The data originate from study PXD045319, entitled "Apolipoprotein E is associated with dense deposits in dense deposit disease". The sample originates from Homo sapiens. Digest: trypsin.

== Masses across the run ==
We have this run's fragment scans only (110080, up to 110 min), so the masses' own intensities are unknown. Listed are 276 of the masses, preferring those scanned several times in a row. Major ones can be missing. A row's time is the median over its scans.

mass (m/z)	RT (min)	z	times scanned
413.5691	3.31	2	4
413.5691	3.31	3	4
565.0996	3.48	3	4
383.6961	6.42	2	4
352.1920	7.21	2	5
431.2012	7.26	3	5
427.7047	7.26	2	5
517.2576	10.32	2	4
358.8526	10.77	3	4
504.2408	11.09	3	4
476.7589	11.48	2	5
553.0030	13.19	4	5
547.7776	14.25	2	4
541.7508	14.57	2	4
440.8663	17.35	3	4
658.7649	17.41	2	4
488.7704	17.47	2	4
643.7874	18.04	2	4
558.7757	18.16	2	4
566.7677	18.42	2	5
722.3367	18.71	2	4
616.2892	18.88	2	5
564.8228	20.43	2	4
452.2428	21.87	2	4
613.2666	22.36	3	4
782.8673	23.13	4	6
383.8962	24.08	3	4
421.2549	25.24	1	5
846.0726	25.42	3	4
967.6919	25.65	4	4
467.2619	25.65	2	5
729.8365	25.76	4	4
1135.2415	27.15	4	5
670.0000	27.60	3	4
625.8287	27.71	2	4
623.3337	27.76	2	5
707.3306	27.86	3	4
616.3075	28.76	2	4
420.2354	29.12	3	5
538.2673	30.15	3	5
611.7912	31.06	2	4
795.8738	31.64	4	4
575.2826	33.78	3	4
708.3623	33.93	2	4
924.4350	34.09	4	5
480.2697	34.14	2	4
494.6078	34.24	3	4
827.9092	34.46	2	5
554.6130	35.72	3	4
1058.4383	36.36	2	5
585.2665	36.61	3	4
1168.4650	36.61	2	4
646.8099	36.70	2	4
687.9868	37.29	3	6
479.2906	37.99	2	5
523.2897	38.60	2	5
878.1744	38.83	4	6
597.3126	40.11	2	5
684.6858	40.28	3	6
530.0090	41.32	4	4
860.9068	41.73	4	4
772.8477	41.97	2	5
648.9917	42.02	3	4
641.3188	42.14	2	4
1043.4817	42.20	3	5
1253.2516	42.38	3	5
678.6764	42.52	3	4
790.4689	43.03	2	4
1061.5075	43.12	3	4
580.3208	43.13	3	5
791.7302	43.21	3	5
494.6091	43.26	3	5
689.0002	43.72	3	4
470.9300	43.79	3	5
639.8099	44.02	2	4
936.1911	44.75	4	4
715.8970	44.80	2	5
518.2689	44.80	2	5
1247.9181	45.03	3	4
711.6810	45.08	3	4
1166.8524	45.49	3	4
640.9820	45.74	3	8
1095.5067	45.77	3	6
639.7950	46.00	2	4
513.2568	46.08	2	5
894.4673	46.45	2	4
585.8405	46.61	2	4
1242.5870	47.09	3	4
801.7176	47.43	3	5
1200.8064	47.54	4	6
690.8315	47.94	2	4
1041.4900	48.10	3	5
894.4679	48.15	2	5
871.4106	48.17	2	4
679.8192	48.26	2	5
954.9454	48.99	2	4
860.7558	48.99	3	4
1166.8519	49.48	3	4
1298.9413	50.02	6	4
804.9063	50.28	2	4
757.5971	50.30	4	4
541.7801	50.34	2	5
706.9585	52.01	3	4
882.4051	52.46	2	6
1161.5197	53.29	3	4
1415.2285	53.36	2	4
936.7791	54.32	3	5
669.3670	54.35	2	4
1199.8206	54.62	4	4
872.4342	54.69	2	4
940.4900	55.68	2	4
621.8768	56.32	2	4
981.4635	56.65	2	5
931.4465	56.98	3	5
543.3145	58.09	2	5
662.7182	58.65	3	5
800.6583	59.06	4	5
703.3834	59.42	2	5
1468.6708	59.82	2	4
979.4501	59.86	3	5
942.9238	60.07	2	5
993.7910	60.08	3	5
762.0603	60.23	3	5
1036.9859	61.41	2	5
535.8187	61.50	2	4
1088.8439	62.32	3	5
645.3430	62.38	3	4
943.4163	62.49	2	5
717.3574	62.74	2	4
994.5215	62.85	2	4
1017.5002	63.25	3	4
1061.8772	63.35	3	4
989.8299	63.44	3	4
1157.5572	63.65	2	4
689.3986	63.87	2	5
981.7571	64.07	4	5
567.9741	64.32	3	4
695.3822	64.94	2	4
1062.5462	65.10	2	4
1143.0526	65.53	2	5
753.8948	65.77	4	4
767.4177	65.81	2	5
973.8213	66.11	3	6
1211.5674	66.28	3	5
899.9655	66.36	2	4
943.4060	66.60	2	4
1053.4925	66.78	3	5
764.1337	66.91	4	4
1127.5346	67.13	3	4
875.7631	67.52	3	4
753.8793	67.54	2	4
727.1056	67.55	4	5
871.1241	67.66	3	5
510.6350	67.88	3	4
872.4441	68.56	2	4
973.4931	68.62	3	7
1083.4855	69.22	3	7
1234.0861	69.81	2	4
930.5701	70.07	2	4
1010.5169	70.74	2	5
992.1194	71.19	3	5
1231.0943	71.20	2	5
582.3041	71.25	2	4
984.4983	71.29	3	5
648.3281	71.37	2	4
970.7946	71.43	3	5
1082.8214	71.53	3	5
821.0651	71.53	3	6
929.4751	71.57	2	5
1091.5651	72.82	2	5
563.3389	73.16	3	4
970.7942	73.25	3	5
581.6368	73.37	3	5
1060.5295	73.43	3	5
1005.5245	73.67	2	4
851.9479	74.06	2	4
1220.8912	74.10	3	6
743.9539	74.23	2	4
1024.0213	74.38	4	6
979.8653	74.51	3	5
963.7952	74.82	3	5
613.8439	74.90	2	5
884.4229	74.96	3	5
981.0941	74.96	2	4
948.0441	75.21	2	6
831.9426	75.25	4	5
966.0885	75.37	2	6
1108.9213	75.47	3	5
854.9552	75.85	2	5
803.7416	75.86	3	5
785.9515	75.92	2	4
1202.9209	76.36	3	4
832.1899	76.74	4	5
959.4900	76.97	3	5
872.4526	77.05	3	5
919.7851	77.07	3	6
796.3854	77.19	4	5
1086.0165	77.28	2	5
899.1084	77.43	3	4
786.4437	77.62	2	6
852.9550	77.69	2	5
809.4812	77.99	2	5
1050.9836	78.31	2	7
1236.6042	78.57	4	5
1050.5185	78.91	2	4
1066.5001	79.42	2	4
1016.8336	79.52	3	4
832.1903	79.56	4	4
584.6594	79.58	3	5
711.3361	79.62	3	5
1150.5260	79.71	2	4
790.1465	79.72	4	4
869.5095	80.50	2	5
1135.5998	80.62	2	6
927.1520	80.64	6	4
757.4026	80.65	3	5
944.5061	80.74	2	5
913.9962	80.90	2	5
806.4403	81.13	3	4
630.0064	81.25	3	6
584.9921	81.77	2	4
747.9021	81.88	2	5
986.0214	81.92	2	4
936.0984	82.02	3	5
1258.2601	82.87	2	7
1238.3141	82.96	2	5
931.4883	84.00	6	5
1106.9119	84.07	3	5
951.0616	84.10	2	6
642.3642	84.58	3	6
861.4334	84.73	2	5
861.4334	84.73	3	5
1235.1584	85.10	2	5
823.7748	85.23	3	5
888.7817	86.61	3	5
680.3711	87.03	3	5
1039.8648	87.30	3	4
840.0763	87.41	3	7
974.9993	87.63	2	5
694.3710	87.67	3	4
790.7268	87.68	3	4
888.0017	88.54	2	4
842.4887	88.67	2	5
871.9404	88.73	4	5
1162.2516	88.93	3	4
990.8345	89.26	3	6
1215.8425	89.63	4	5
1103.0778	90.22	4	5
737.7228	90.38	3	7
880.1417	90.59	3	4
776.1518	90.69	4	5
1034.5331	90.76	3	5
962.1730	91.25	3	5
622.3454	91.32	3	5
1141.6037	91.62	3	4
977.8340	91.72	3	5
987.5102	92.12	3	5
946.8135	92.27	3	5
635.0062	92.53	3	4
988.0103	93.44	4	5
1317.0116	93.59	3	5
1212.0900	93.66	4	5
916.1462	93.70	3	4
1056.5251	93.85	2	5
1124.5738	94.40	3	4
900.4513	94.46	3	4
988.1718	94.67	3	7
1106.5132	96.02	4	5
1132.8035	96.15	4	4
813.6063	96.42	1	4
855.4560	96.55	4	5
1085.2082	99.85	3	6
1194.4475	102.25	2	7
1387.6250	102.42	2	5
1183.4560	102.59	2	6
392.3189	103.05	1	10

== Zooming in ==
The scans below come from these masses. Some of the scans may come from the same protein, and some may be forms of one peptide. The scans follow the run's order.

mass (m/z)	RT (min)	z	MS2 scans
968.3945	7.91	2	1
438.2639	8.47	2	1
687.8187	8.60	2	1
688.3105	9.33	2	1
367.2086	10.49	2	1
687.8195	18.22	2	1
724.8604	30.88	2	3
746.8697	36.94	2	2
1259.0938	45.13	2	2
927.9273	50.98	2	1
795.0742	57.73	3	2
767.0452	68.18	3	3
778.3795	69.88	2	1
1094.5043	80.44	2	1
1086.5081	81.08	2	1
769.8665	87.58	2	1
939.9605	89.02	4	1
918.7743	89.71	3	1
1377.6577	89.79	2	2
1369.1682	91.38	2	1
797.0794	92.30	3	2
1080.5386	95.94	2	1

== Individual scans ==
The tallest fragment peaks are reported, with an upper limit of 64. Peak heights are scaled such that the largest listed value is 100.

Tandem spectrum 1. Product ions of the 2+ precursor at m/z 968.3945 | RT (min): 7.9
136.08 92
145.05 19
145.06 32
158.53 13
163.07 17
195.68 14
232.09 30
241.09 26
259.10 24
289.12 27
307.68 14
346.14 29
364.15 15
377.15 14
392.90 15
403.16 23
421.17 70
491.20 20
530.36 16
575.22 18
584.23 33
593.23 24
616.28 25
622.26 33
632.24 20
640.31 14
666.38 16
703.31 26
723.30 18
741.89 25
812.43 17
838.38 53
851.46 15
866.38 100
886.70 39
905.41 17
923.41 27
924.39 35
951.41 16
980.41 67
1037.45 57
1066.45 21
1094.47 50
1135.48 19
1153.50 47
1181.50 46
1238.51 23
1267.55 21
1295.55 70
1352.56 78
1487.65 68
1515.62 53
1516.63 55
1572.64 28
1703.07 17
Fragment matches: [(163.07, "y2"), (364.15, "y5"), (421.17, "y6"), (584.23, "y7"), (145.06, "b2"), (616.28, "b8"), (703.31, "b9"), (866.38, "b10"), (923.41, "b11"), (980.41, "b12"), (1037.45, "b13"), (1094.47, "b14"), (1181.50, "b15"), (1238.51, "b16"), (1295.55, "b17"), (1352.56, "b18"), (1515.62, "b19"), (1572.64, "b20"), (232.09, "y3-H2O"), (289.12, "y4-H2O"), (346.14, "y5-H2O"), (403.16, "y6-H2O"), (838.38, "a10"), (1153.50, "a15"), (259.10, "int(GGSG)"), (136.08, "imm. Y"), (1516.63, "b19 isotope")]
Top hit: GSRGGSGGSYGGGGSGGGYGGGSGS - 0.99
Protein: Keratin, type I cytoskeletal 9 (KRT9, P35527) (or a close relative), a common contaminant

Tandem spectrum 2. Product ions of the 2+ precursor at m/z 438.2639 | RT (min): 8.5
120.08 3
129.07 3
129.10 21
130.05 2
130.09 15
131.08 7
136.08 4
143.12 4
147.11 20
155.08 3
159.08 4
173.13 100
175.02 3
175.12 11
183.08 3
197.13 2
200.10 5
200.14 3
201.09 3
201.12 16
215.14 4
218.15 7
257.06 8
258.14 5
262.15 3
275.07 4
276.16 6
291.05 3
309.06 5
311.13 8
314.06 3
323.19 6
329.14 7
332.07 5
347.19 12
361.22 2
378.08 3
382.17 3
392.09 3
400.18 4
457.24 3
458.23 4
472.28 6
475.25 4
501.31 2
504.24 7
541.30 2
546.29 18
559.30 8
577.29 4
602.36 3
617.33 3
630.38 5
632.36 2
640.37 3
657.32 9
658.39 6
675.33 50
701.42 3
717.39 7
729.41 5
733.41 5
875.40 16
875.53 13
Fragment matches: [(147.11, "y1"), (218.15, "y2"), (632.36, "y6"), (733.41, "y7"), (472.28, "b4"), (559.30, "b5"), (658.39, "b6"), (729.41, "b7"), (129.10, "y1-H2O"), (130.09, "y1-NH3"), (200.14, "y2-H2O"), (201.12, "y2-NH3"), (541.30, "b5-H2O"), (640.37, "b6-H2O"), (630.38, "a6"), (701.42, "a7")]
Top hit: K[Methyl]TLDSVAK - 0.90
Protein: Prelamin-A/C (LMNA, P02545)

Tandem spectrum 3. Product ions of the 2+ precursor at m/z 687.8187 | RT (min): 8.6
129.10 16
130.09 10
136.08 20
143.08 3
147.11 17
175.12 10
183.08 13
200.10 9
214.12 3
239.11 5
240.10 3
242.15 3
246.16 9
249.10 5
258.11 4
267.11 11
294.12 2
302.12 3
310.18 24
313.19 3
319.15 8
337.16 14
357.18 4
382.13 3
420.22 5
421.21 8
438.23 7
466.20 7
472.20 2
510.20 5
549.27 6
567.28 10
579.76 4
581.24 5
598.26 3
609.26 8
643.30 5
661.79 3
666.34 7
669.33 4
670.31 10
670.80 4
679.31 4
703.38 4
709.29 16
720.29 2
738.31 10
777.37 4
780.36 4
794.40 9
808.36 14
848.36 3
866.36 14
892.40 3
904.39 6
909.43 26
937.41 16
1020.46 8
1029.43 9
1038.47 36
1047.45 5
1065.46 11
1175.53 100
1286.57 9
Fragment matches: [(147.11, "y1"), (310.18, "y2"), (438.23, "y3"), (567.28, "y4"), (666.34, "y5"), (794.40, "y6"), (909.43, "y7"), (1038.47, "y8"), (1175.53, "y9"), (200.10, "b2"), (337.16, "b3"), (466.20, "b4"), (709.29, "b6"), (808.36, "b7"), (937.41, "b8"), (1065.46, "b9"), (129.10, "y1-H2O"), (130.09, "y1-NH3"), (420.22, "y3-H2O"), (421.21, "y3-NH3"), (549.27, "y4-H2O"), (777.37, "y6-NH3"), (892.40, "y7-NH3"), (1020.46, "y8-H2O"), (579.76, "y9-NH3^2+"), (1286.57, "y10-NH3"), (643.30, "y10-H2O^2+"), (183.08, "b2-NH3"), (319.15, "b3-H2O"), (1047.45, "b9-H2O"), (780.36, "a7"), (679.31, "precursor-NH3^2+"), (239.11, "int(HE-CO)"), (240.10, "int(EQ-H2O)"), (249.10, "int(HE-H2O)"), (258.11, "int(EQ)"), (267.11, "int(HE)"), (357.18, "int(QVE)"), (382.13, "int(HED)"), (472.20, "int(EDQV)"), (510.20, "int(QHED)"), (136.08, "imm. Y")]
Top hit: AQHEDQVEQYK - 0.99
Protein: Prelamin-A/C (LMNA, P02545)

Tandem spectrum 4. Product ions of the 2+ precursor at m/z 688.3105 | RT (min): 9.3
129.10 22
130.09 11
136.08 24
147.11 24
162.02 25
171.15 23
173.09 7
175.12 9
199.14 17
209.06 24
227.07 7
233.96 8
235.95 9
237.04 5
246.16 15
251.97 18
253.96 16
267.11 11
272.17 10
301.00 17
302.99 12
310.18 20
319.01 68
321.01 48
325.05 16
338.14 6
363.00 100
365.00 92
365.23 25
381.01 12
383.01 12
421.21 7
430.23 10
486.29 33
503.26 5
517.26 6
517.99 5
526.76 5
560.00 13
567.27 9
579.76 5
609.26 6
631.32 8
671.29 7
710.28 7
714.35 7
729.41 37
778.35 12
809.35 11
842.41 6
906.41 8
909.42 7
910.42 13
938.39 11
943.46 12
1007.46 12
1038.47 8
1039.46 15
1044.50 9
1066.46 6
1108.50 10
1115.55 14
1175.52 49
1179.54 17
Against scan 3, the neutral mass is about 0.98 Da heavier. The peaks in common include that scan's y1, y2, y4, y7, y8 and y9. Shifted by that mass: that scan's b3 to 338.14, b6 to 710.28, b7 to 809.35, b8 to 938.39, b9 to 1066.46.
Fragment matches: [(147.11, "y1"), (310.18, "y2"), (567.27, "y4"), (909.42, "y7"), (1038.47, "y8"), (1175.52, "y9"), (338.14, "b3"), (710.28, "b6"), (809.35, "b7"), (938.39, "b8"), (1066.46, "b9"), (129.10, "y1-H2O"), (130.09, "y1-NH3"), (421.21, "y3-NH3"), (579.76, "y9-NH3^2+"), (173.09, "a2"), (136.08, "imm. Y")]
Top hit: AQ[Deamidated]HEDQVEQYK - 0.90
Protein: Prelamin-A/C (LMNA, P02545)

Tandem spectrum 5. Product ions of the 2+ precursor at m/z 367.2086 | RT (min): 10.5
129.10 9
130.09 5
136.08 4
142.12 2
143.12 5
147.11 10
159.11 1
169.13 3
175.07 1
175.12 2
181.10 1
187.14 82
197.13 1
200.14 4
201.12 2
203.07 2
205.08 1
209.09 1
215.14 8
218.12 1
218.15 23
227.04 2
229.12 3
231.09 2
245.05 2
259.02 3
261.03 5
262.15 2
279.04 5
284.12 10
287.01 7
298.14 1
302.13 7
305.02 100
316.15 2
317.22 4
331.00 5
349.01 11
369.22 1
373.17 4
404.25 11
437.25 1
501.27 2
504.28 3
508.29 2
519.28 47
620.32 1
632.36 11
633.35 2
Compared with scan 2, the neutral mass is about 142.11 Da lighter. Recurring here: that scan's y1, y2 and y6.
Fragment matches: [(147.11, "y1"), (218.15, "y2"), (317.22, "y3"), (404.25, "y4"), (519.28, "y5"), (632.36, "y6"), (215.14, "b2"), (129.10, "y1-H2O"), (130.09, "y1-NH3"), (200.14, "y2-H2O"), (201.12, "y2-NH3"), (501.27, "y5-H2O"), (197.13, "b2-H2O"), (187.14, "a2"), (175.07, "int(DS-CO)"), (203.07, "int(DS)"), (229.12, "int(LD)"), (284.12, "int(DSV-H2O)"), (298.14, "int(LDS-H2O)"), (302.13, "int(DSV)"), (316.15, "int(LDS)"), (373.17, "int(DSVA)")]
Top hit: TLDSVAK - 0.99
Protein: Prelamin-A/C (LMNA, P02545)

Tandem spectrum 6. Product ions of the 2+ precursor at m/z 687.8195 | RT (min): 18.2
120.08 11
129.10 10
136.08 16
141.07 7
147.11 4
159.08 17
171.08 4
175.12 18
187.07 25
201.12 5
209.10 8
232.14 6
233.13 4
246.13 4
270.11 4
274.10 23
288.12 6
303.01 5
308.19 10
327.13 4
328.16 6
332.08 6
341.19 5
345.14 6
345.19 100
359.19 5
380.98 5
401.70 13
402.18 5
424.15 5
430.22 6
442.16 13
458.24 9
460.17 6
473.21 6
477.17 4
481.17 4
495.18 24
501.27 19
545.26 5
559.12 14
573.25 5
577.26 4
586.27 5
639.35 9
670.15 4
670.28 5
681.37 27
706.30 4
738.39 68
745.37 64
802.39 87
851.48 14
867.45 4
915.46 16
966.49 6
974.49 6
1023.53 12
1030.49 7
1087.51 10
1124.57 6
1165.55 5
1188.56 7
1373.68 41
Fragment matches: [(175.12, "y1"), (232.14, "y2"), (345.19, "y3"), (501.27, "y5"), (745.37, "y7"), (802.39, "y8"), (401.70, "y8^2+"), (915.46, "y9"), (458.24, "y9^2+"), (1030.49, "y10"), (1087.51, "y11"), (1188.56, "y12"), (187.07, "b2"), (288.12, "b3"), (345.14, "b4"), (460.17, "b5"), (573.25, "b6"), (328.16, "y3-NH3"), (681.37, "y7-CH4SO"), (738.39, "y8-CH4SO"), (851.48, "y9-CH4SO"), (1023.53, "y11-CH4SO"), (1124.57, "y12-CH4SO"), (586.27, "y12-NH3^2+"), (270.11, "b3-H2O"), (327.13, "b4-H2O"), (442.16, "b5-H2O"), (159.08, "a2"), (545.26, "a6"), (171.08, "int(P[Oxidation]G)"), (274.10, "int(TGD)")]
Top hit: GETGDLGPM[Oxidation]GVP[Oxidation]GR - 0.55 or GETGDLGP[Oxidation]MGVP[Oxidation]GR - 0.35
Protein: Collagen alpha-3(VI) chain (COL6A3, P12111)

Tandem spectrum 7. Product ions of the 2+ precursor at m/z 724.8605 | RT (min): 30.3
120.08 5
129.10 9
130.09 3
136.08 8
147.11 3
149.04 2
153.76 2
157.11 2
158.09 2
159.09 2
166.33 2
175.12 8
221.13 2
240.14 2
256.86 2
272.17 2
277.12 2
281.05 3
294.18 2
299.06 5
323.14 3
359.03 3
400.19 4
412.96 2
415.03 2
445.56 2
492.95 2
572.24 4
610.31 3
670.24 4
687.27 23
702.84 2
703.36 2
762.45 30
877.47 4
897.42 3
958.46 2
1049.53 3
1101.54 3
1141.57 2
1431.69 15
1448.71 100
Fragment matches: [(175.12, "y1"), (762.45, "y6"), (1049.53, "y9"), (400.19, "b3"), (572.24, "b5"), (687.27, "b6"), (157.11, "y1-H2O"), (158.09, "y1-NH3"), (670.24, "b6-NH3"), (1448.71, "precursor"), (136.08, "imm. Y")]
Top hit: RQN[Deamidated]GDDPLLTYR - 0.35 or RQ[Deamidated]NGDDPLLTYR - 0.05
Protein: Prelamin-A/C (LMNA, P02545), if the peptide is right

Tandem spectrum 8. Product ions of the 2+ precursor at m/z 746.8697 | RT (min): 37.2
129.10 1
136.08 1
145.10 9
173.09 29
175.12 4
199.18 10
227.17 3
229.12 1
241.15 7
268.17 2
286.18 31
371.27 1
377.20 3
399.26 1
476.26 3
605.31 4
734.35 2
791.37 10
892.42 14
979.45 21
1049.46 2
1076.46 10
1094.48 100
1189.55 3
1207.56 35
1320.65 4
Fragment matches: [(175.12, "y1"), (377.20, "y3"), (476.26, "y4"), (605.31, "y5"), (734.35, "y6"), (791.37, "y7"), (892.42, "y8"), (979.45, "y9"), (1094.48, "y10"), (1207.56, "y11"), (1320.65, "y12"), (173.09, "b2"), (286.18, "b3"), (399.26, "b4"), (1189.55, "y11-H2O"), (268.17, "b3-H2O"), (145.10, "a2"), (371.27, "a4"), (199.18, "int(LI-CO)"), (227.17, "int(LI)"), (229.12, "int(IN[Deamidated])")]
Top hit: TALIN[Deamidated]STGEEVAMR - 0.99
Protein: Prelamin-A/C (LMNA, P02545)

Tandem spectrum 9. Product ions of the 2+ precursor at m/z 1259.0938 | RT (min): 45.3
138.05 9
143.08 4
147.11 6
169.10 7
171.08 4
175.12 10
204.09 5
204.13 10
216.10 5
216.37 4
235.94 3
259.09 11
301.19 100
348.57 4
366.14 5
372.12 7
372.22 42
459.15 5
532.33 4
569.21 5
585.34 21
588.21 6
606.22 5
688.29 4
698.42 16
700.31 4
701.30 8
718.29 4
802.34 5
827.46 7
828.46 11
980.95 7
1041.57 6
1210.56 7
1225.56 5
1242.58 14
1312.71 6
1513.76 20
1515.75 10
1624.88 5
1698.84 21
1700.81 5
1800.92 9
Fragment matches: [(147.11, "y1"), (204.13, "y2"), (301.19, "y3"), (372.22, "y4"), (585.34, "y6"), (698.42, "y7"), (827.46, "y8"), (1041.57, "y10"), (1513.76, "y15"), (1698.84, "y17"), (259.09, "b2"), (372.12, "b3-H2O"), (459.15, "b4-H2O"), (700.31, "b6-H2O"), (802.34, "b7-NH3"), (169.10, "int(AP)"), (216.10, "int(SQ)")]
Top hit: EEMSQLTGQNSGDVN[Deamidated]VEINVAPGK - 0.70 or EEMSQLTGQN[Deamidated]SGDVNVEINVAPGK - 0.10
Protein: Keratin, type I cytoskeletal 9 (KRT9, P35527) (or a close relative), a common contaminant

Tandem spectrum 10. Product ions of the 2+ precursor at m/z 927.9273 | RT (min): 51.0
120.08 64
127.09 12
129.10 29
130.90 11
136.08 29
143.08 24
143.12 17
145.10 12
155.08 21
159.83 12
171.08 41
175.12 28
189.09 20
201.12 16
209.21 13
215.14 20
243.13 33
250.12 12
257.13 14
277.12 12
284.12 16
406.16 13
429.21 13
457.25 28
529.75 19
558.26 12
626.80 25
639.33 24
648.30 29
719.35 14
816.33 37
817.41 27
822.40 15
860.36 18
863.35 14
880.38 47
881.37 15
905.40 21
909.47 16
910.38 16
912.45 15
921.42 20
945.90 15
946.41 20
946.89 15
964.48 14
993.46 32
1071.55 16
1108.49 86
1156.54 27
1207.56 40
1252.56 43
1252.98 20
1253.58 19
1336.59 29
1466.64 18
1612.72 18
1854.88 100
Fragment matches: [(175.12, "y1"), (880.38, "y7"), (993.46, "y8"), (1108.49, "y9"), (1612.72, "y13"), (243.13, "b2"), (1207.56, "b10"), (863.35, "y7-NH3"), (215.14, "a2"), (120.08, "imm. F")]
Top hit: IEFEEVDITMSEEQR - 0.99
Protein: SH3 domain-binding glutamic acid-rich-like protein 2 (SH3BGRL2, Q9UJC5)

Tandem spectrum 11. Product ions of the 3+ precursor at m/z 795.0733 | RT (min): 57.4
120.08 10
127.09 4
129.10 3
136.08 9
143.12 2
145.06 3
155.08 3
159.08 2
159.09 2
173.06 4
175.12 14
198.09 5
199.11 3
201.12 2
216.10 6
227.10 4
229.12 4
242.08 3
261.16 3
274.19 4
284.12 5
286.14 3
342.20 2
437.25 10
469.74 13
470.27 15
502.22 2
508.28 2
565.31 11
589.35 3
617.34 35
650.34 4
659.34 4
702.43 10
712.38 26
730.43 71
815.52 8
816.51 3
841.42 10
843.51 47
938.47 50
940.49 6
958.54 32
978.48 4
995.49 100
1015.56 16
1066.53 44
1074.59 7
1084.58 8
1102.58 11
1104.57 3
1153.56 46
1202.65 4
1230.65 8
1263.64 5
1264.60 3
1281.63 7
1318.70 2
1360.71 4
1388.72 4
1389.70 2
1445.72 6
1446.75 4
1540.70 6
Fragment matches: [(175.12, "y1"), (274.19, "y2"), (437.25, "y3"), (565.31, "y4"), (712.38, "y5"), (841.42, "y6"), (938.47, "y7"), (469.74, "y7^2+"), (995.49, "y8"), (1066.53, "y9"), (1153.56, "y10"), (1281.63, "y11"), (1540.70, "y14"), (470.27, "b4"), (617.34, "b5"), (730.43, "b6"), (843.51, "b7"), (958.54, "b8"), (1015.56, "b9"), (508.28, "b9^2+"), (1102.58, "b10"), (1230.65, "b11"), (659.34, "b12^2+"), (1388.72, "b13"), (1264.60, "y11-NH3"), (1084.58, "b10-H2O"), (650.34, "b12-H2O^2+"), (589.35, "a5"), (702.43, "a6"), (1074.59, "a10"), (1202.65, "a11"), (127.09, "int(GP-CO)"), (145.06, "int(GS)"), (155.08, "int(GP)"), (159.08, "int(SA)"), (173.06, "int(DG)"), (198.09, "int(SQ-H2O)"), (199.11, "int(PE-CO)"), (201.12, "int(ID-CO)"), (216.10, "int(SQ)"), (227.10, "int(PE)"), (229.12, "int(ID)"), (261.16, "int(FL)"), (284.12, "int(GPE)"), (286.14, "int(IDG)"), (342.20, "int(LID)"), (120.08, "imm. F"), (136.08, "imm. Y")]
Top hit: RDVVFLIDGSQSAGPEFQYVR - 0.99
Protein: Collagen alpha-3(VI) chain (COL6A3, P12111)

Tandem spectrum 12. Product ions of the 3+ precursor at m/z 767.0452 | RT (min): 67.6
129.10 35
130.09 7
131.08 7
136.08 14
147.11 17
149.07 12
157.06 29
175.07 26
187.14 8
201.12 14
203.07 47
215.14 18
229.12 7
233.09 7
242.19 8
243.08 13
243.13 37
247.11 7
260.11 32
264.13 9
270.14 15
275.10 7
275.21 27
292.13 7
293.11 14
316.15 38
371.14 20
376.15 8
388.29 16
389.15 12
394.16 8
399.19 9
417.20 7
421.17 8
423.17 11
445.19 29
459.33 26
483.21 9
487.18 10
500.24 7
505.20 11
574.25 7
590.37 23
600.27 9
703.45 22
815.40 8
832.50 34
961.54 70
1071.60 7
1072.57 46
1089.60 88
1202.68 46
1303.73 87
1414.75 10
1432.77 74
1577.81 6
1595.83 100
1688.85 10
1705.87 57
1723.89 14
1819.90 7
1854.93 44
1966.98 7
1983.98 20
Fragment matches: [(147.11, "y1"), (275.21, "y2"), (388.29, "y3"), (459.33, "y4"), (590.37, "y5"), (703.45, "y6"), (832.50, "y7"), (961.54, "y8"), (1089.60, "y9"), (1202.68, "y10"), (1303.73, "y11"), (1432.77, "y12"), (1595.83, "y13"), (1723.89, "y14"), (1854.93, "y15"), (1983.98, "y16"), (203.07, "b2"), (316.15, "b3"), (445.19, "b4"), (129.10, "y1-H2O"), (130.09, "y1-NH3"), (1072.57, "y9-NH3"), (1414.75, "y12-H2O"), (1577.81, "y13-H2O"), (1705.87, "y14-H2O"), (175.07, "a2"), (417.20, "a4"), (187.14, "int(TL-CO)"), (201.12, "int(DL-CO)"), (215.14, "int(TL)"), (229.12, "int(DL)"), (242.19, "int(LK)"), (243.13, "int(LE)"), (260.11, "int(MQ)"), (264.13, "int(QY-CO)"), (275.10, "int(YE-H2O)"), (292.13, "int(QY)"), (293.11, "int(YE)"), (371.14, "int(EMQ-H2O)"), (376.15, "int(YET-H2O)"), (389.15, "int(EMQ)"), (394.16, "int(YET)"), (421.17, "int(QYE)"), (423.17, "int(MQY)"), (500.24, "int(LQEE)"), (136.08, "imm. Y")]
Top hit: SDLEMQYETLQEELMALKK - 0.99
Protein: Keratin, type I cytoskeletal 9 (KRT9, P35527) (or a close relative), a common contaminant

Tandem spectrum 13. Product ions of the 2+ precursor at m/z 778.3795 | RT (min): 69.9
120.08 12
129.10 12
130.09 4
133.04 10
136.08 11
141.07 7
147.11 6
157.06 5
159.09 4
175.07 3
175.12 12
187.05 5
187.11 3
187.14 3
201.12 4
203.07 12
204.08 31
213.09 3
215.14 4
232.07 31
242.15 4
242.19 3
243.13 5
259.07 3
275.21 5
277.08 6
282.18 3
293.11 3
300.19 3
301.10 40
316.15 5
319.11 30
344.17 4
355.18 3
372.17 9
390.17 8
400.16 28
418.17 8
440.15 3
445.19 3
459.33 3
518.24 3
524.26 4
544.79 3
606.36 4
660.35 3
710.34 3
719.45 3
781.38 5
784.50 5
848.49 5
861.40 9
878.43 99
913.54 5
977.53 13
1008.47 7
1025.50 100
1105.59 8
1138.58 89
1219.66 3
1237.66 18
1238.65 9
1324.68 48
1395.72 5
Fragment matches: [(175.12, "y1"), (524.26, "y3"), (710.34, "y4"), (781.38, "y5"), (878.43, "y6"), (1025.50, "y7"), (1138.58, "y8"), (1324.68, "y10"), (1395.72, "y11"), (232.07, "b2"), (319.11, "b3"), (418.17, "b4"), (344.17, "y2-NH3"), (861.40, "y6-NH3"), (1008.47, "y7-NH3"), (301.10, "b3-H2O"), (400.16, "b4-H2O"), (133.04, "a1"), (204.08, "a2"), (187.11, "int(SV)"), (282.18, "int(SVI-H2O)"), (300.19, "int(SVI)"), (355.18, "int(PAW)"), (518.24, "int(PAWY)"), (120.08, "imm. F"), (136.08, "imm. Y"), (159.09, "imm. W")]
Top hit: C[Carbamidomethyl]ASVIFPAWYWR - 0.99
Protein: Mas-related G-protein coupled receptor member F (MRGPRF, Q96AM1)

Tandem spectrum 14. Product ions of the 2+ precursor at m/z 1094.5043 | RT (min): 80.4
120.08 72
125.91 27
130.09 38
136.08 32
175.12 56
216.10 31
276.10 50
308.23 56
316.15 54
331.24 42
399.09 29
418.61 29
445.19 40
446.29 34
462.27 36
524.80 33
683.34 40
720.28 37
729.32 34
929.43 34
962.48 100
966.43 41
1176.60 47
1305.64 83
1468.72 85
Fragment matches: [(331.24, "y3"), (462.27, "y4"), (962.48, "y8"), (1176.60, "y10"), (1305.64, "y11"), (1468.72, "y12"), (316.15, "b3"), (445.19, "b4"), (720.28, "b6"), (130.09, "y1-NH3"), (136.08, "imm. Y")]
Top hit: SDLEM[Oxidation]QYETLQ[Deamidated]EELMALK - 0.85
Protein: Keratin, type I cytoskeletal 9 (KRT9, P35527) (or a close relative), a common contaminant

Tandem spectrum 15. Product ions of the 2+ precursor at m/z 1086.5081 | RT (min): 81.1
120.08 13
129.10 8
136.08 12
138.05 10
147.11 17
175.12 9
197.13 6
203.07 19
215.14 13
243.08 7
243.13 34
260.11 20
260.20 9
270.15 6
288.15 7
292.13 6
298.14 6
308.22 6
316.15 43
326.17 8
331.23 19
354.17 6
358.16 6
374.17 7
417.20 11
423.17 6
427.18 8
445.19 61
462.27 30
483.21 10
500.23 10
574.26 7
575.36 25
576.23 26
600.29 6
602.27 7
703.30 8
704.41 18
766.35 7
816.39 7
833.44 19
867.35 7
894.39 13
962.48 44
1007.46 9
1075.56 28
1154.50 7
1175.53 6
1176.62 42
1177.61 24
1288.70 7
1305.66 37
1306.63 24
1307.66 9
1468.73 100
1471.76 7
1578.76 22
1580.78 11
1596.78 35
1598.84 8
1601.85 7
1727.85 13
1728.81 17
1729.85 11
Against scan 14, the neutral mass is about 15.99 Da lighter. The peaks in common include that scan's b3, b4, y3, y4, y8, y10, y11 and y12.
Fragment matches: [(147.11, "y1"), (260.20, "y2"), (331.23, "y3"), (462.27, "y4"), (575.36, "y5"), (704.41, "y6"), (833.44, "y7"), (962.48, "y8"), (1075.56, "y9"), (1176.62, "y10"), (1305.66, "y11"), (1468.73, "y12"), (1596.78, "y13"), (1727.85, "y14"), (203.07, "b2"), (316.15, "b3"), (445.19, "b4"), (576.23, "b5"), (867.35, "b7"), (129.10, "y1-H2O"), (1578.76, "y13-H2O"), (298.14, "b3-H2O"), (427.18, "b4-H2O"), (288.15, "a3"), (417.20, "a4"), (197.13, "int(TL-H2O)"), (215.14, "int(TL)"), (243.13, "int(LE)"), (260.11, "int(MQ)"), (292.13, "int(QY)"), (358.16, "int(DLE)"), (374.17, "int(LEM)"), (136.08, "imm. Y")]
Top hit: SDLEMQYETLQ[Deamidated]EELMALK - 0.99
Protein: Keratin, type I cytoskeletal 9 (KRT9, P35527) (or a close relative), a common contaminant

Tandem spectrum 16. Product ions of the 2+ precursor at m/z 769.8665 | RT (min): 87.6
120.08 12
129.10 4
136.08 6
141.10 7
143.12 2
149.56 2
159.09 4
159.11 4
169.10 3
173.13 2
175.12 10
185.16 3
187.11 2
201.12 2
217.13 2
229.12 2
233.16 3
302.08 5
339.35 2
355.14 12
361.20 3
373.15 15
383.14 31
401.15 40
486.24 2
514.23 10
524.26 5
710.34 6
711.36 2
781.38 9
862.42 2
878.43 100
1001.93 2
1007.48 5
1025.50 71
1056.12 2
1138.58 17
Compared with scan 13, this peptide measures about 17.03 Da lighter. The peaks in common include scan 13's y1, y3, y4, y5, y6, y7 and y8. Moved by the same mass: that scan's b3 to 302.08, b4 to 401.15.
Fragment matches: [(175.12, "y1"), (361.20, "y2"), (524.26, "y3"), (710.34, "y4"), (781.38, "y5"), (878.43, "y6"), (1025.50, "y7"), (1138.58, "y8"), (302.08, "b3"), (401.15, "b4"), (514.23, "b5"), (383.14, "b4-H2O"), (373.15, "a4"), (141.10, "int(PA-CO)"), (159.11, "int(SV-CO)"), (169.10, "int(PA)"), (187.11, "int(SV)"), (120.08, "imm. F"), (136.08, "imm. Y"), (159.09, "imm. W")]
Top hit: C[Pyro-carbamidomethyl]ASVIFPAWYWR - 0.70
Protein: Mas-related G-protein coupled receptor member F (MRGPRF, Q96AM1), if the peptide is right

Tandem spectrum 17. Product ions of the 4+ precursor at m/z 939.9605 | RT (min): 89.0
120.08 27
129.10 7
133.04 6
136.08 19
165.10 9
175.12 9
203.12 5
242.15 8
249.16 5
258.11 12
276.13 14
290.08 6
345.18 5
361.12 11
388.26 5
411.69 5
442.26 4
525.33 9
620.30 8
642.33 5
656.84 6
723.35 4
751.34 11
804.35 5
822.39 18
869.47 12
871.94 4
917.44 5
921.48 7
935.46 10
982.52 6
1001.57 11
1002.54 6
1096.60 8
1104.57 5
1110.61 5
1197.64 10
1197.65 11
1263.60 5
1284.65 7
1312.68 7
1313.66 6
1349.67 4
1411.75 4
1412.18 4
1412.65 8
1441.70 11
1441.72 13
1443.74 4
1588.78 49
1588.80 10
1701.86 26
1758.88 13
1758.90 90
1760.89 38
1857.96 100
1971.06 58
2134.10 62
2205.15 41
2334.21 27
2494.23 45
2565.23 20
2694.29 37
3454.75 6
Fragment matches: [(175.12, "y1"), (388.26, "y3"), (525.33, "y4"), (869.47, "y7"), (1096.60, "y9"), (1197.65, "y10"), (1312.68, "y11"), (656.84, "y11^2+"), (1441.72, "y12"), (1588.80, "y13"), (1701.86, "y14"), (1758.90, "y15"), (1857.96, "y16"), (1971.06, "y17"), (2134.10, "y18"), (2205.15, "y19"), (2334.21, "y20"), (2494.23, "y21"), (2565.23, "y22"), (2694.29, "y23"), (276.13, "b2"), (620.30, "b6"), (751.34, "b7"), (822.39, "b8"), (935.46, "b9"), (1263.60, "b12"), (917.44, "b9-H2O"), (723.35, "a7"), (242.15, "int(LQ)"), (258.11, "int(QE)"), (290.08, "int(C[Carbamidomethyl]E)"), (345.18, "int(SSAV)"), (361.12, "int(EAC[Carbamidomethyl])"), (120.08, "imm. F"), (133.04, "imm. C(cam)"), (136.08, "imm. Y")]
Top hit: FQSSAVMALQEAC[Carbamidomethyl]EAYLVGLFEDTNLC[Carbamidomethyl]AIHAK[Methyl]R - 0.85
Protein: Histone H3.1 (H3C1, P68431)

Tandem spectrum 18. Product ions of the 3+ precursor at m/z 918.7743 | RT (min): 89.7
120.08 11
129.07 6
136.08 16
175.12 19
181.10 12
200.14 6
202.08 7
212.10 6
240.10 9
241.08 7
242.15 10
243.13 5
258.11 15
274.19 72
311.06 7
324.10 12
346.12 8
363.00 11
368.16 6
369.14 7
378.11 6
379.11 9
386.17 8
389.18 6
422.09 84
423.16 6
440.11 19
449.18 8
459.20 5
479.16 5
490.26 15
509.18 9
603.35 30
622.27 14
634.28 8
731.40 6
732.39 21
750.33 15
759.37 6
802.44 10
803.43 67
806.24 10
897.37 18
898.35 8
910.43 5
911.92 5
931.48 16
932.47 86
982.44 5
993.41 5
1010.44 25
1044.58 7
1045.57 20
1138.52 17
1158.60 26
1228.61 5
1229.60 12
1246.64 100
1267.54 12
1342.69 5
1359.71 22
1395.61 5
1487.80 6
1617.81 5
Fragment matches: [(175.12, "y1"), (274.19, "y2"), (490.26, "y4"), (603.35, "y5"), (732.39, "y6"), (803.43, "y7"), (932.47, "y8"), (1045.57, "y9"), (1246.64, "y11"), (1359.71, "y12"), (324.10, "b2"), (509.18, "b4"), (622.27, "b5"), (750.33, "b6"), (897.37, "b7"), (1010.44, "b8"), (1138.52, "b9"), (1267.54, "b10"), (1395.61, "b11"), (1228.61, "y11-H2O"), (1229.60, "y11-NH3"), (1342.69, "y12-NH3"), (993.41, "b8-NH3"), (202.08, "int(SN)"), (240.10, "int(QE-H2O)"), (242.15, "int(QL)"), (243.13, "int(LE)"), (258.11, "int(QE)"), (346.12, "int(C[Carbamidomethyl]GQ)"), (368.16, "int(QEQ-H2O)"), (386.17, "int(QEQ)"), (389.18, "int(LQM[Oxidation])"), (459.20, "int(C[Carbamidomethyl]GQL)"), (136.08, "imm. Y")]
Top hit: YC[Carbamidomethyl]GQLQM[Oxidation]IQEQISNLEAQ[Deamidated]ITDVR - 0.99
Protein: Keratin, type I cytoskeletal 9 (KRT9, P35527) (or a close relative), a common contaminant

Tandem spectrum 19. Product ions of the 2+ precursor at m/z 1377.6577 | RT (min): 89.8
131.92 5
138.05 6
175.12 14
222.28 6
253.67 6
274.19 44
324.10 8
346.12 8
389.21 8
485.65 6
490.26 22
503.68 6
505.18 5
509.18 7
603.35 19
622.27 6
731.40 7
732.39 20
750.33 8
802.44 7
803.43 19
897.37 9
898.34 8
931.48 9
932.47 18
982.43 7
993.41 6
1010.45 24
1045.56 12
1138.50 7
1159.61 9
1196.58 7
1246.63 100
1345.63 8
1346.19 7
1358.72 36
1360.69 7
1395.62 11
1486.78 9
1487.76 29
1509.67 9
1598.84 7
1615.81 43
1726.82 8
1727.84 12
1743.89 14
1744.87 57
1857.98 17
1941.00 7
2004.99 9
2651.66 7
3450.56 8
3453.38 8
Same neutral mass as scan 18, in a different charge state and at about the same time. Recurring here: scan 18's y2, y4, y5, y6, y7, y8, y9 and y11.
Fragment matches: [(175.12, "y1"), (274.19, "y2"), (490.26, "y4"), (603.35, "y5"), (732.39, "y6"), (803.43, "y7"), (932.47, "y8"), (1045.56, "y9"), (1159.61, "y10"), (1246.63, "y11"), (1487.76, "y13"), (1744.87, "y15"), (1857.98, "y16"), (2004.99, "y17"), (324.10, "b2"), (509.18, "b4"), (622.27, "b5"), (750.33, "b6"), (897.37, "b7"), (1010.45, "b8"), (1138.50, "b9"), (1395.62, "b11"), (1727.84, "y15-NH3"), (1941.00, "y17-CH4SO"), (993.41, "b8-NH3"), (346.12, "int(C[Carbamidomethyl]GQ)")]
Top hit: YC[Carbamidomethyl]GQLQM[Oxidation]IQEQISNLEAQ[Deamidated]ITDVR - 0.99
Protein: Keratin, type I cytoskeletal 9 (KRT9, P35527) (or a close relative), a common contaminant

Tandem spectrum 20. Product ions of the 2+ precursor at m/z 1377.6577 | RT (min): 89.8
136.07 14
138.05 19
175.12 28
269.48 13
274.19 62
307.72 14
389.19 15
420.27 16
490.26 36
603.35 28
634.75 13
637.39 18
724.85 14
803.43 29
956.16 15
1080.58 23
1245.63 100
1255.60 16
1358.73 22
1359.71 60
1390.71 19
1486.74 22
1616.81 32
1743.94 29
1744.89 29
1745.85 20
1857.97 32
The same precursor as scan 19 and at about the same time. A modification may sit on another residue here, which would move the fragments between the two sites. The peaks in common include that scan's y1, y2, y4, y5, y15 and y16.
Fragment matches: [(175.12, "y1"), (274.19, "y2"), (490.26, "y4"), (603.35, "y5"), (1245.63, "y11"), (1358.73, "y12"), (1616.81, "y14"), (1744.89, "y15"), (1857.97, "y16"), (389.19, "int(LQM[Oxidation])"), (136.07, "imm. Y")]
Top hit: YC[Carbamidomethyl]GQLQM[Oxidation]IQEQ[Deamidated]ISNLEAQITDVR - 0.50 or YC[Carbamidomethyl]GQLQM[Oxidation]IQEQISNLEAQ[Deamidated]ITDVR - 0.30
Protein: Keratin, type I cytoskeletal 9 (KRT9, P35527) (or a close relative), a common contaminant, if the peptide is right

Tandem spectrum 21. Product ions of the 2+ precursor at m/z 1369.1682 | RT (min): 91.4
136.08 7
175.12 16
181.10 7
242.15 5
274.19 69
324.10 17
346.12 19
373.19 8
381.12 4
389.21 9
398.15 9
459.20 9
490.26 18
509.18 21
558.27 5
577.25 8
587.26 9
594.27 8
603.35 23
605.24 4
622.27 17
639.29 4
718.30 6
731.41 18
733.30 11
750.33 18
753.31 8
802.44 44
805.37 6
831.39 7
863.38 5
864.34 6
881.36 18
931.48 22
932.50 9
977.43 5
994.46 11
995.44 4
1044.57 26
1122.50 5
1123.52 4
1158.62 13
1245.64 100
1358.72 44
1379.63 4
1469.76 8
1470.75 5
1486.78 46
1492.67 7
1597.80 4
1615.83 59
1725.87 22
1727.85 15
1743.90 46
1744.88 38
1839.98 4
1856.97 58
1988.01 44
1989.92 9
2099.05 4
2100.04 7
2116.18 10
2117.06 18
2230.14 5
Against scan 19, the neutral mass is about 16.98 Da lighter. Shared peaks include scan 19's b2, b4, b5, b6, y1, y2, y4 and y5. Moved by the same mass: scan 19's y17 to 1988.01.
Fragment matches: [(175.12, "y1"), (274.19, "y2"), (389.21, "y3"), (490.26, "y4"), (603.35, "y5"), (731.41, "y6"), (802.44, "y7"), (931.48, "y8"), (1044.57, "y9"), (1158.62, "y10"), (1245.64, "y11"), (1358.72, "y12"), (1486.78, "y13"), (1615.83, "y14"), (1743.90, "y15"), (1856.97, "y16"), (1988.01, "y17"), (324.10, "b2"), (381.12, "b3"), (509.18, "b4"), (622.27, "b5"), (750.33, "b6"), (881.36, "b7"), (994.46, "b8"), (1122.50, "b9"), (1469.76, "y13-NH3"), (1597.80, "y14-H2O"), (1725.87, "y15-H2O"), (2099.05, "y18-NH3"), (605.24, "b5-NH3"), (733.30, "b6-NH3"), (864.34, "b7-NH3"), (977.43, "b8-NH3"), (1989.92, "b17-NH3"), (594.27, "a5"), (242.15, "int(QL)"), (346.12, "int(C[Carbamidomethyl]GQ)"), (373.19, "int(LQM)"), (459.20, "int(C[Carbamidomethyl]GQL)"), (136.08, "imm. Y"), (2100.04, "y18-NH3 isotope")]
Top hit: YC[Carbamidomethyl]GQLQMIQEQISNLEAQITDVR - 0.99
Protein: Keratin, type I cytoskeletal 9 (KRT9, P35527) (or a close relative), a common contaminant

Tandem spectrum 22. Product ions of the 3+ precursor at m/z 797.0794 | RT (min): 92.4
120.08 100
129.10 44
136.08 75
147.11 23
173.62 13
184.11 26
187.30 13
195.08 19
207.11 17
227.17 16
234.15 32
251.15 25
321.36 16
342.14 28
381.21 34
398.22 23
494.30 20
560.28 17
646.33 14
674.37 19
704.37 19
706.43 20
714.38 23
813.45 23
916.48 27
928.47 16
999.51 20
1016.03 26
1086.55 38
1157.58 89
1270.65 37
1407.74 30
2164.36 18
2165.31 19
Fragment matches: [(147.11, "y1"), (234.15, "y2"), (381.21, "y3"), (494.30, "y4"), (714.38, "y6"), (813.45, "y7"), (928.47, "y8"), (999.51, "y9"), (1086.55, "y10"), (1157.58, "y11"), (1270.65, "y12"), (1407.74, "y13"), (704.37, "y13^2+"), (1016.03, "y18^2+"), (560.28, "b9^2+"), (129.10, "y1-H2O"), (398.22, "y7-H2O^2+"), (195.08, "b2-NH3"), (342.14, "b3-NH3"), (184.11, "a2"), (251.15, "int(LH)"), (120.08, "imm. F"), (136.08, "imm. Y")]
Top hit: NPFSIYFLHLASADVGYLFSK - 0.99
Protein: Mas-related G-protein coupled receptor member F (MRGPRF, Q96AM1)

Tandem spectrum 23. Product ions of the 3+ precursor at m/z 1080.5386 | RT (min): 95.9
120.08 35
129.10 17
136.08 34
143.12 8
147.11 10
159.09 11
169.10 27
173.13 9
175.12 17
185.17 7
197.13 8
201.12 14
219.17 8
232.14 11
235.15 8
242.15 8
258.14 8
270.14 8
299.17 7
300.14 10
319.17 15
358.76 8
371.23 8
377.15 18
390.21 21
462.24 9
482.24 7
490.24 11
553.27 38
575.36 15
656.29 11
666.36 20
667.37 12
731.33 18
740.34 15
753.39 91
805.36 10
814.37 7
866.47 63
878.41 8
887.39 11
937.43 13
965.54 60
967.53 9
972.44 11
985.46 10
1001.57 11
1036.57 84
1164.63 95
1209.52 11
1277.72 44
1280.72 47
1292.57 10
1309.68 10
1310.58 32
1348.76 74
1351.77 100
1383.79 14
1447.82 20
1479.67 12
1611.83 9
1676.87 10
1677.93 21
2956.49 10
Fragment matches: [(175.12, "y1"), (232.14, "y2"), (319.17, "y3"), (390.21, "y4"), (553.27, "y5"), (666.36, "y6"), (753.39, "y7"), (866.47, "y8"), (965.54, "y9"), (1036.57, "y10"), (1164.63, "y11"), (1277.72, "y12"), (1348.76, "y13"), (1447.82, "y14"), (377.15, "b3"), (169.10, "int(PA)"), (173.13, "int(LS-CO)"), (201.12, "int(LS)"), (270.14, "int(TPA)"), (299.17, "int(QAV)"), (300.14, "int(PAM)"), (371.23, "int(AVLS)"), (120.08, "imm. F"), (136.08, "imm. Y")]
Top hit: M[Oxidation]TQIMFEAFNTPAMYVAIQAVLSLYASGR - 0.95
Protein: Beta-actin-like protein 2 (ACTBL2, Q562R1)

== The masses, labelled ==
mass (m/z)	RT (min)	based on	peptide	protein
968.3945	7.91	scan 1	GSRGGSGGSYGGGGSGGGYGGGSGS	KRT9 (or a close relative), a contaminant
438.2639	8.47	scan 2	K[Methyl]TLDSVAK	LMNA
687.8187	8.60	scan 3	AQHEDQVEQYK	LMNA
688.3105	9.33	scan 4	AQ[Deamidated]HEDQVEQYK	LMNA
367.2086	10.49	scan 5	TLDSVAK	LMNA
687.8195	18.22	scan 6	GETGDLGPM[Oxidation]GVP[Oxidation]GR (site uncertain)	COL6A3
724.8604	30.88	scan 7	RQN[Deamidated]GDDPLLTYR (only a guess)	LMNA, if the peptide is right
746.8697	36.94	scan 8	TALIN[Deamidated]STGEEVAMR	LMNA
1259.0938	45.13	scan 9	EEMSQLTGQNSGDVN[Deamidated]VEINVAPGK (site uncertain)	KRT9 (or a close relative), a contaminant
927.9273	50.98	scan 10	IEFEEVDITMSEEQR	SH3BGRL2
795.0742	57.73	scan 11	RDVVFLIDGSQSAGPEFQYVR	COL6A3
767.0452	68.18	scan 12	SDLEMQYETLQEELMALKK	KRT9 (or a close relative), a contaminant
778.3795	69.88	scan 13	C[Carbamidomethyl]ASVIFPAWYWR	MRGPRF
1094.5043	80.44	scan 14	SDLEM[Oxidation]QYETLQ[Deamidated]EELMALK	KRT9 (or a close relative), a contaminant
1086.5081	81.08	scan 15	SDLEMQYETLQ[Deamidated]EELMALK	KRT9 (or a close relative), a contaminant
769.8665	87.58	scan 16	C[Pyro-carbamidomethyl]ASVIFPAWYWR (uncertain)	MRGPRF, if the peptide is right
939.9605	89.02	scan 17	FQSSAVMALQEAC[Carbamidomethyl]EAYLVGLFEDTNLC[Carbamidomethyl]AIHAK[Methyl]R	H3C1
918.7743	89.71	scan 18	YC[Carbamidomethyl]GQLQM[Oxidation]IQEQISNLEAQ[Deamidated]ITDVR	KRT9 (or a close relative), a contaminant
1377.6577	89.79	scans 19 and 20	YC[Carbamidomethyl]GQLQM[Oxidation]IQEQISNLEAQ[Deamidated]ITDVR	KRT9 (or a close relative), a contaminant
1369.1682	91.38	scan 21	YC[Carbamidomethyl]GQLQMIQEQISNLEAQITDVR	KRT9 (or a close relative), a contaminant
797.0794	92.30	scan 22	NPFSIYFLHLASADVGYLFSK	MRGPRF
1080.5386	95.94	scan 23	M[Oxidation]TQIMFEAFNTPAMYVAIQAVLSLYASGR	ACTBL2

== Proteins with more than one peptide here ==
- Scans 1, 9, 12, 14, 15, 18, 19 and 21: 5 peptides of Keratin, type I cytoskeletal 9 (KRT9, P35527), a common contaminant. These scans cover residues 272-290, 294-317, 405-427 and 488-512 of its 623 residues. Scan 20 may belong here too.
- Scans 2, 3, 4, 5 and 8: 4 peptides of Prelamin-A/C (LMNA, P02545). These scans cover residues 90-97, 250-260 and 528-541 of its 664 residues. Scan 7 may belong here too.
- Scans 6 and 11: 2 peptides of Collagen alpha-3(VI) chain (COL6A3, P12111). These scans cover residues 1232-1252 and 2171-2184 of its 3177 residues.
- Scans 13 and 22: 2 peptides of Mas-related G-protein coupled receptor member F (MRGPRF, Q96AM1). These scans cover residues 76-96 and 142-153 of its 343 residues. Scan 16 may belong here too.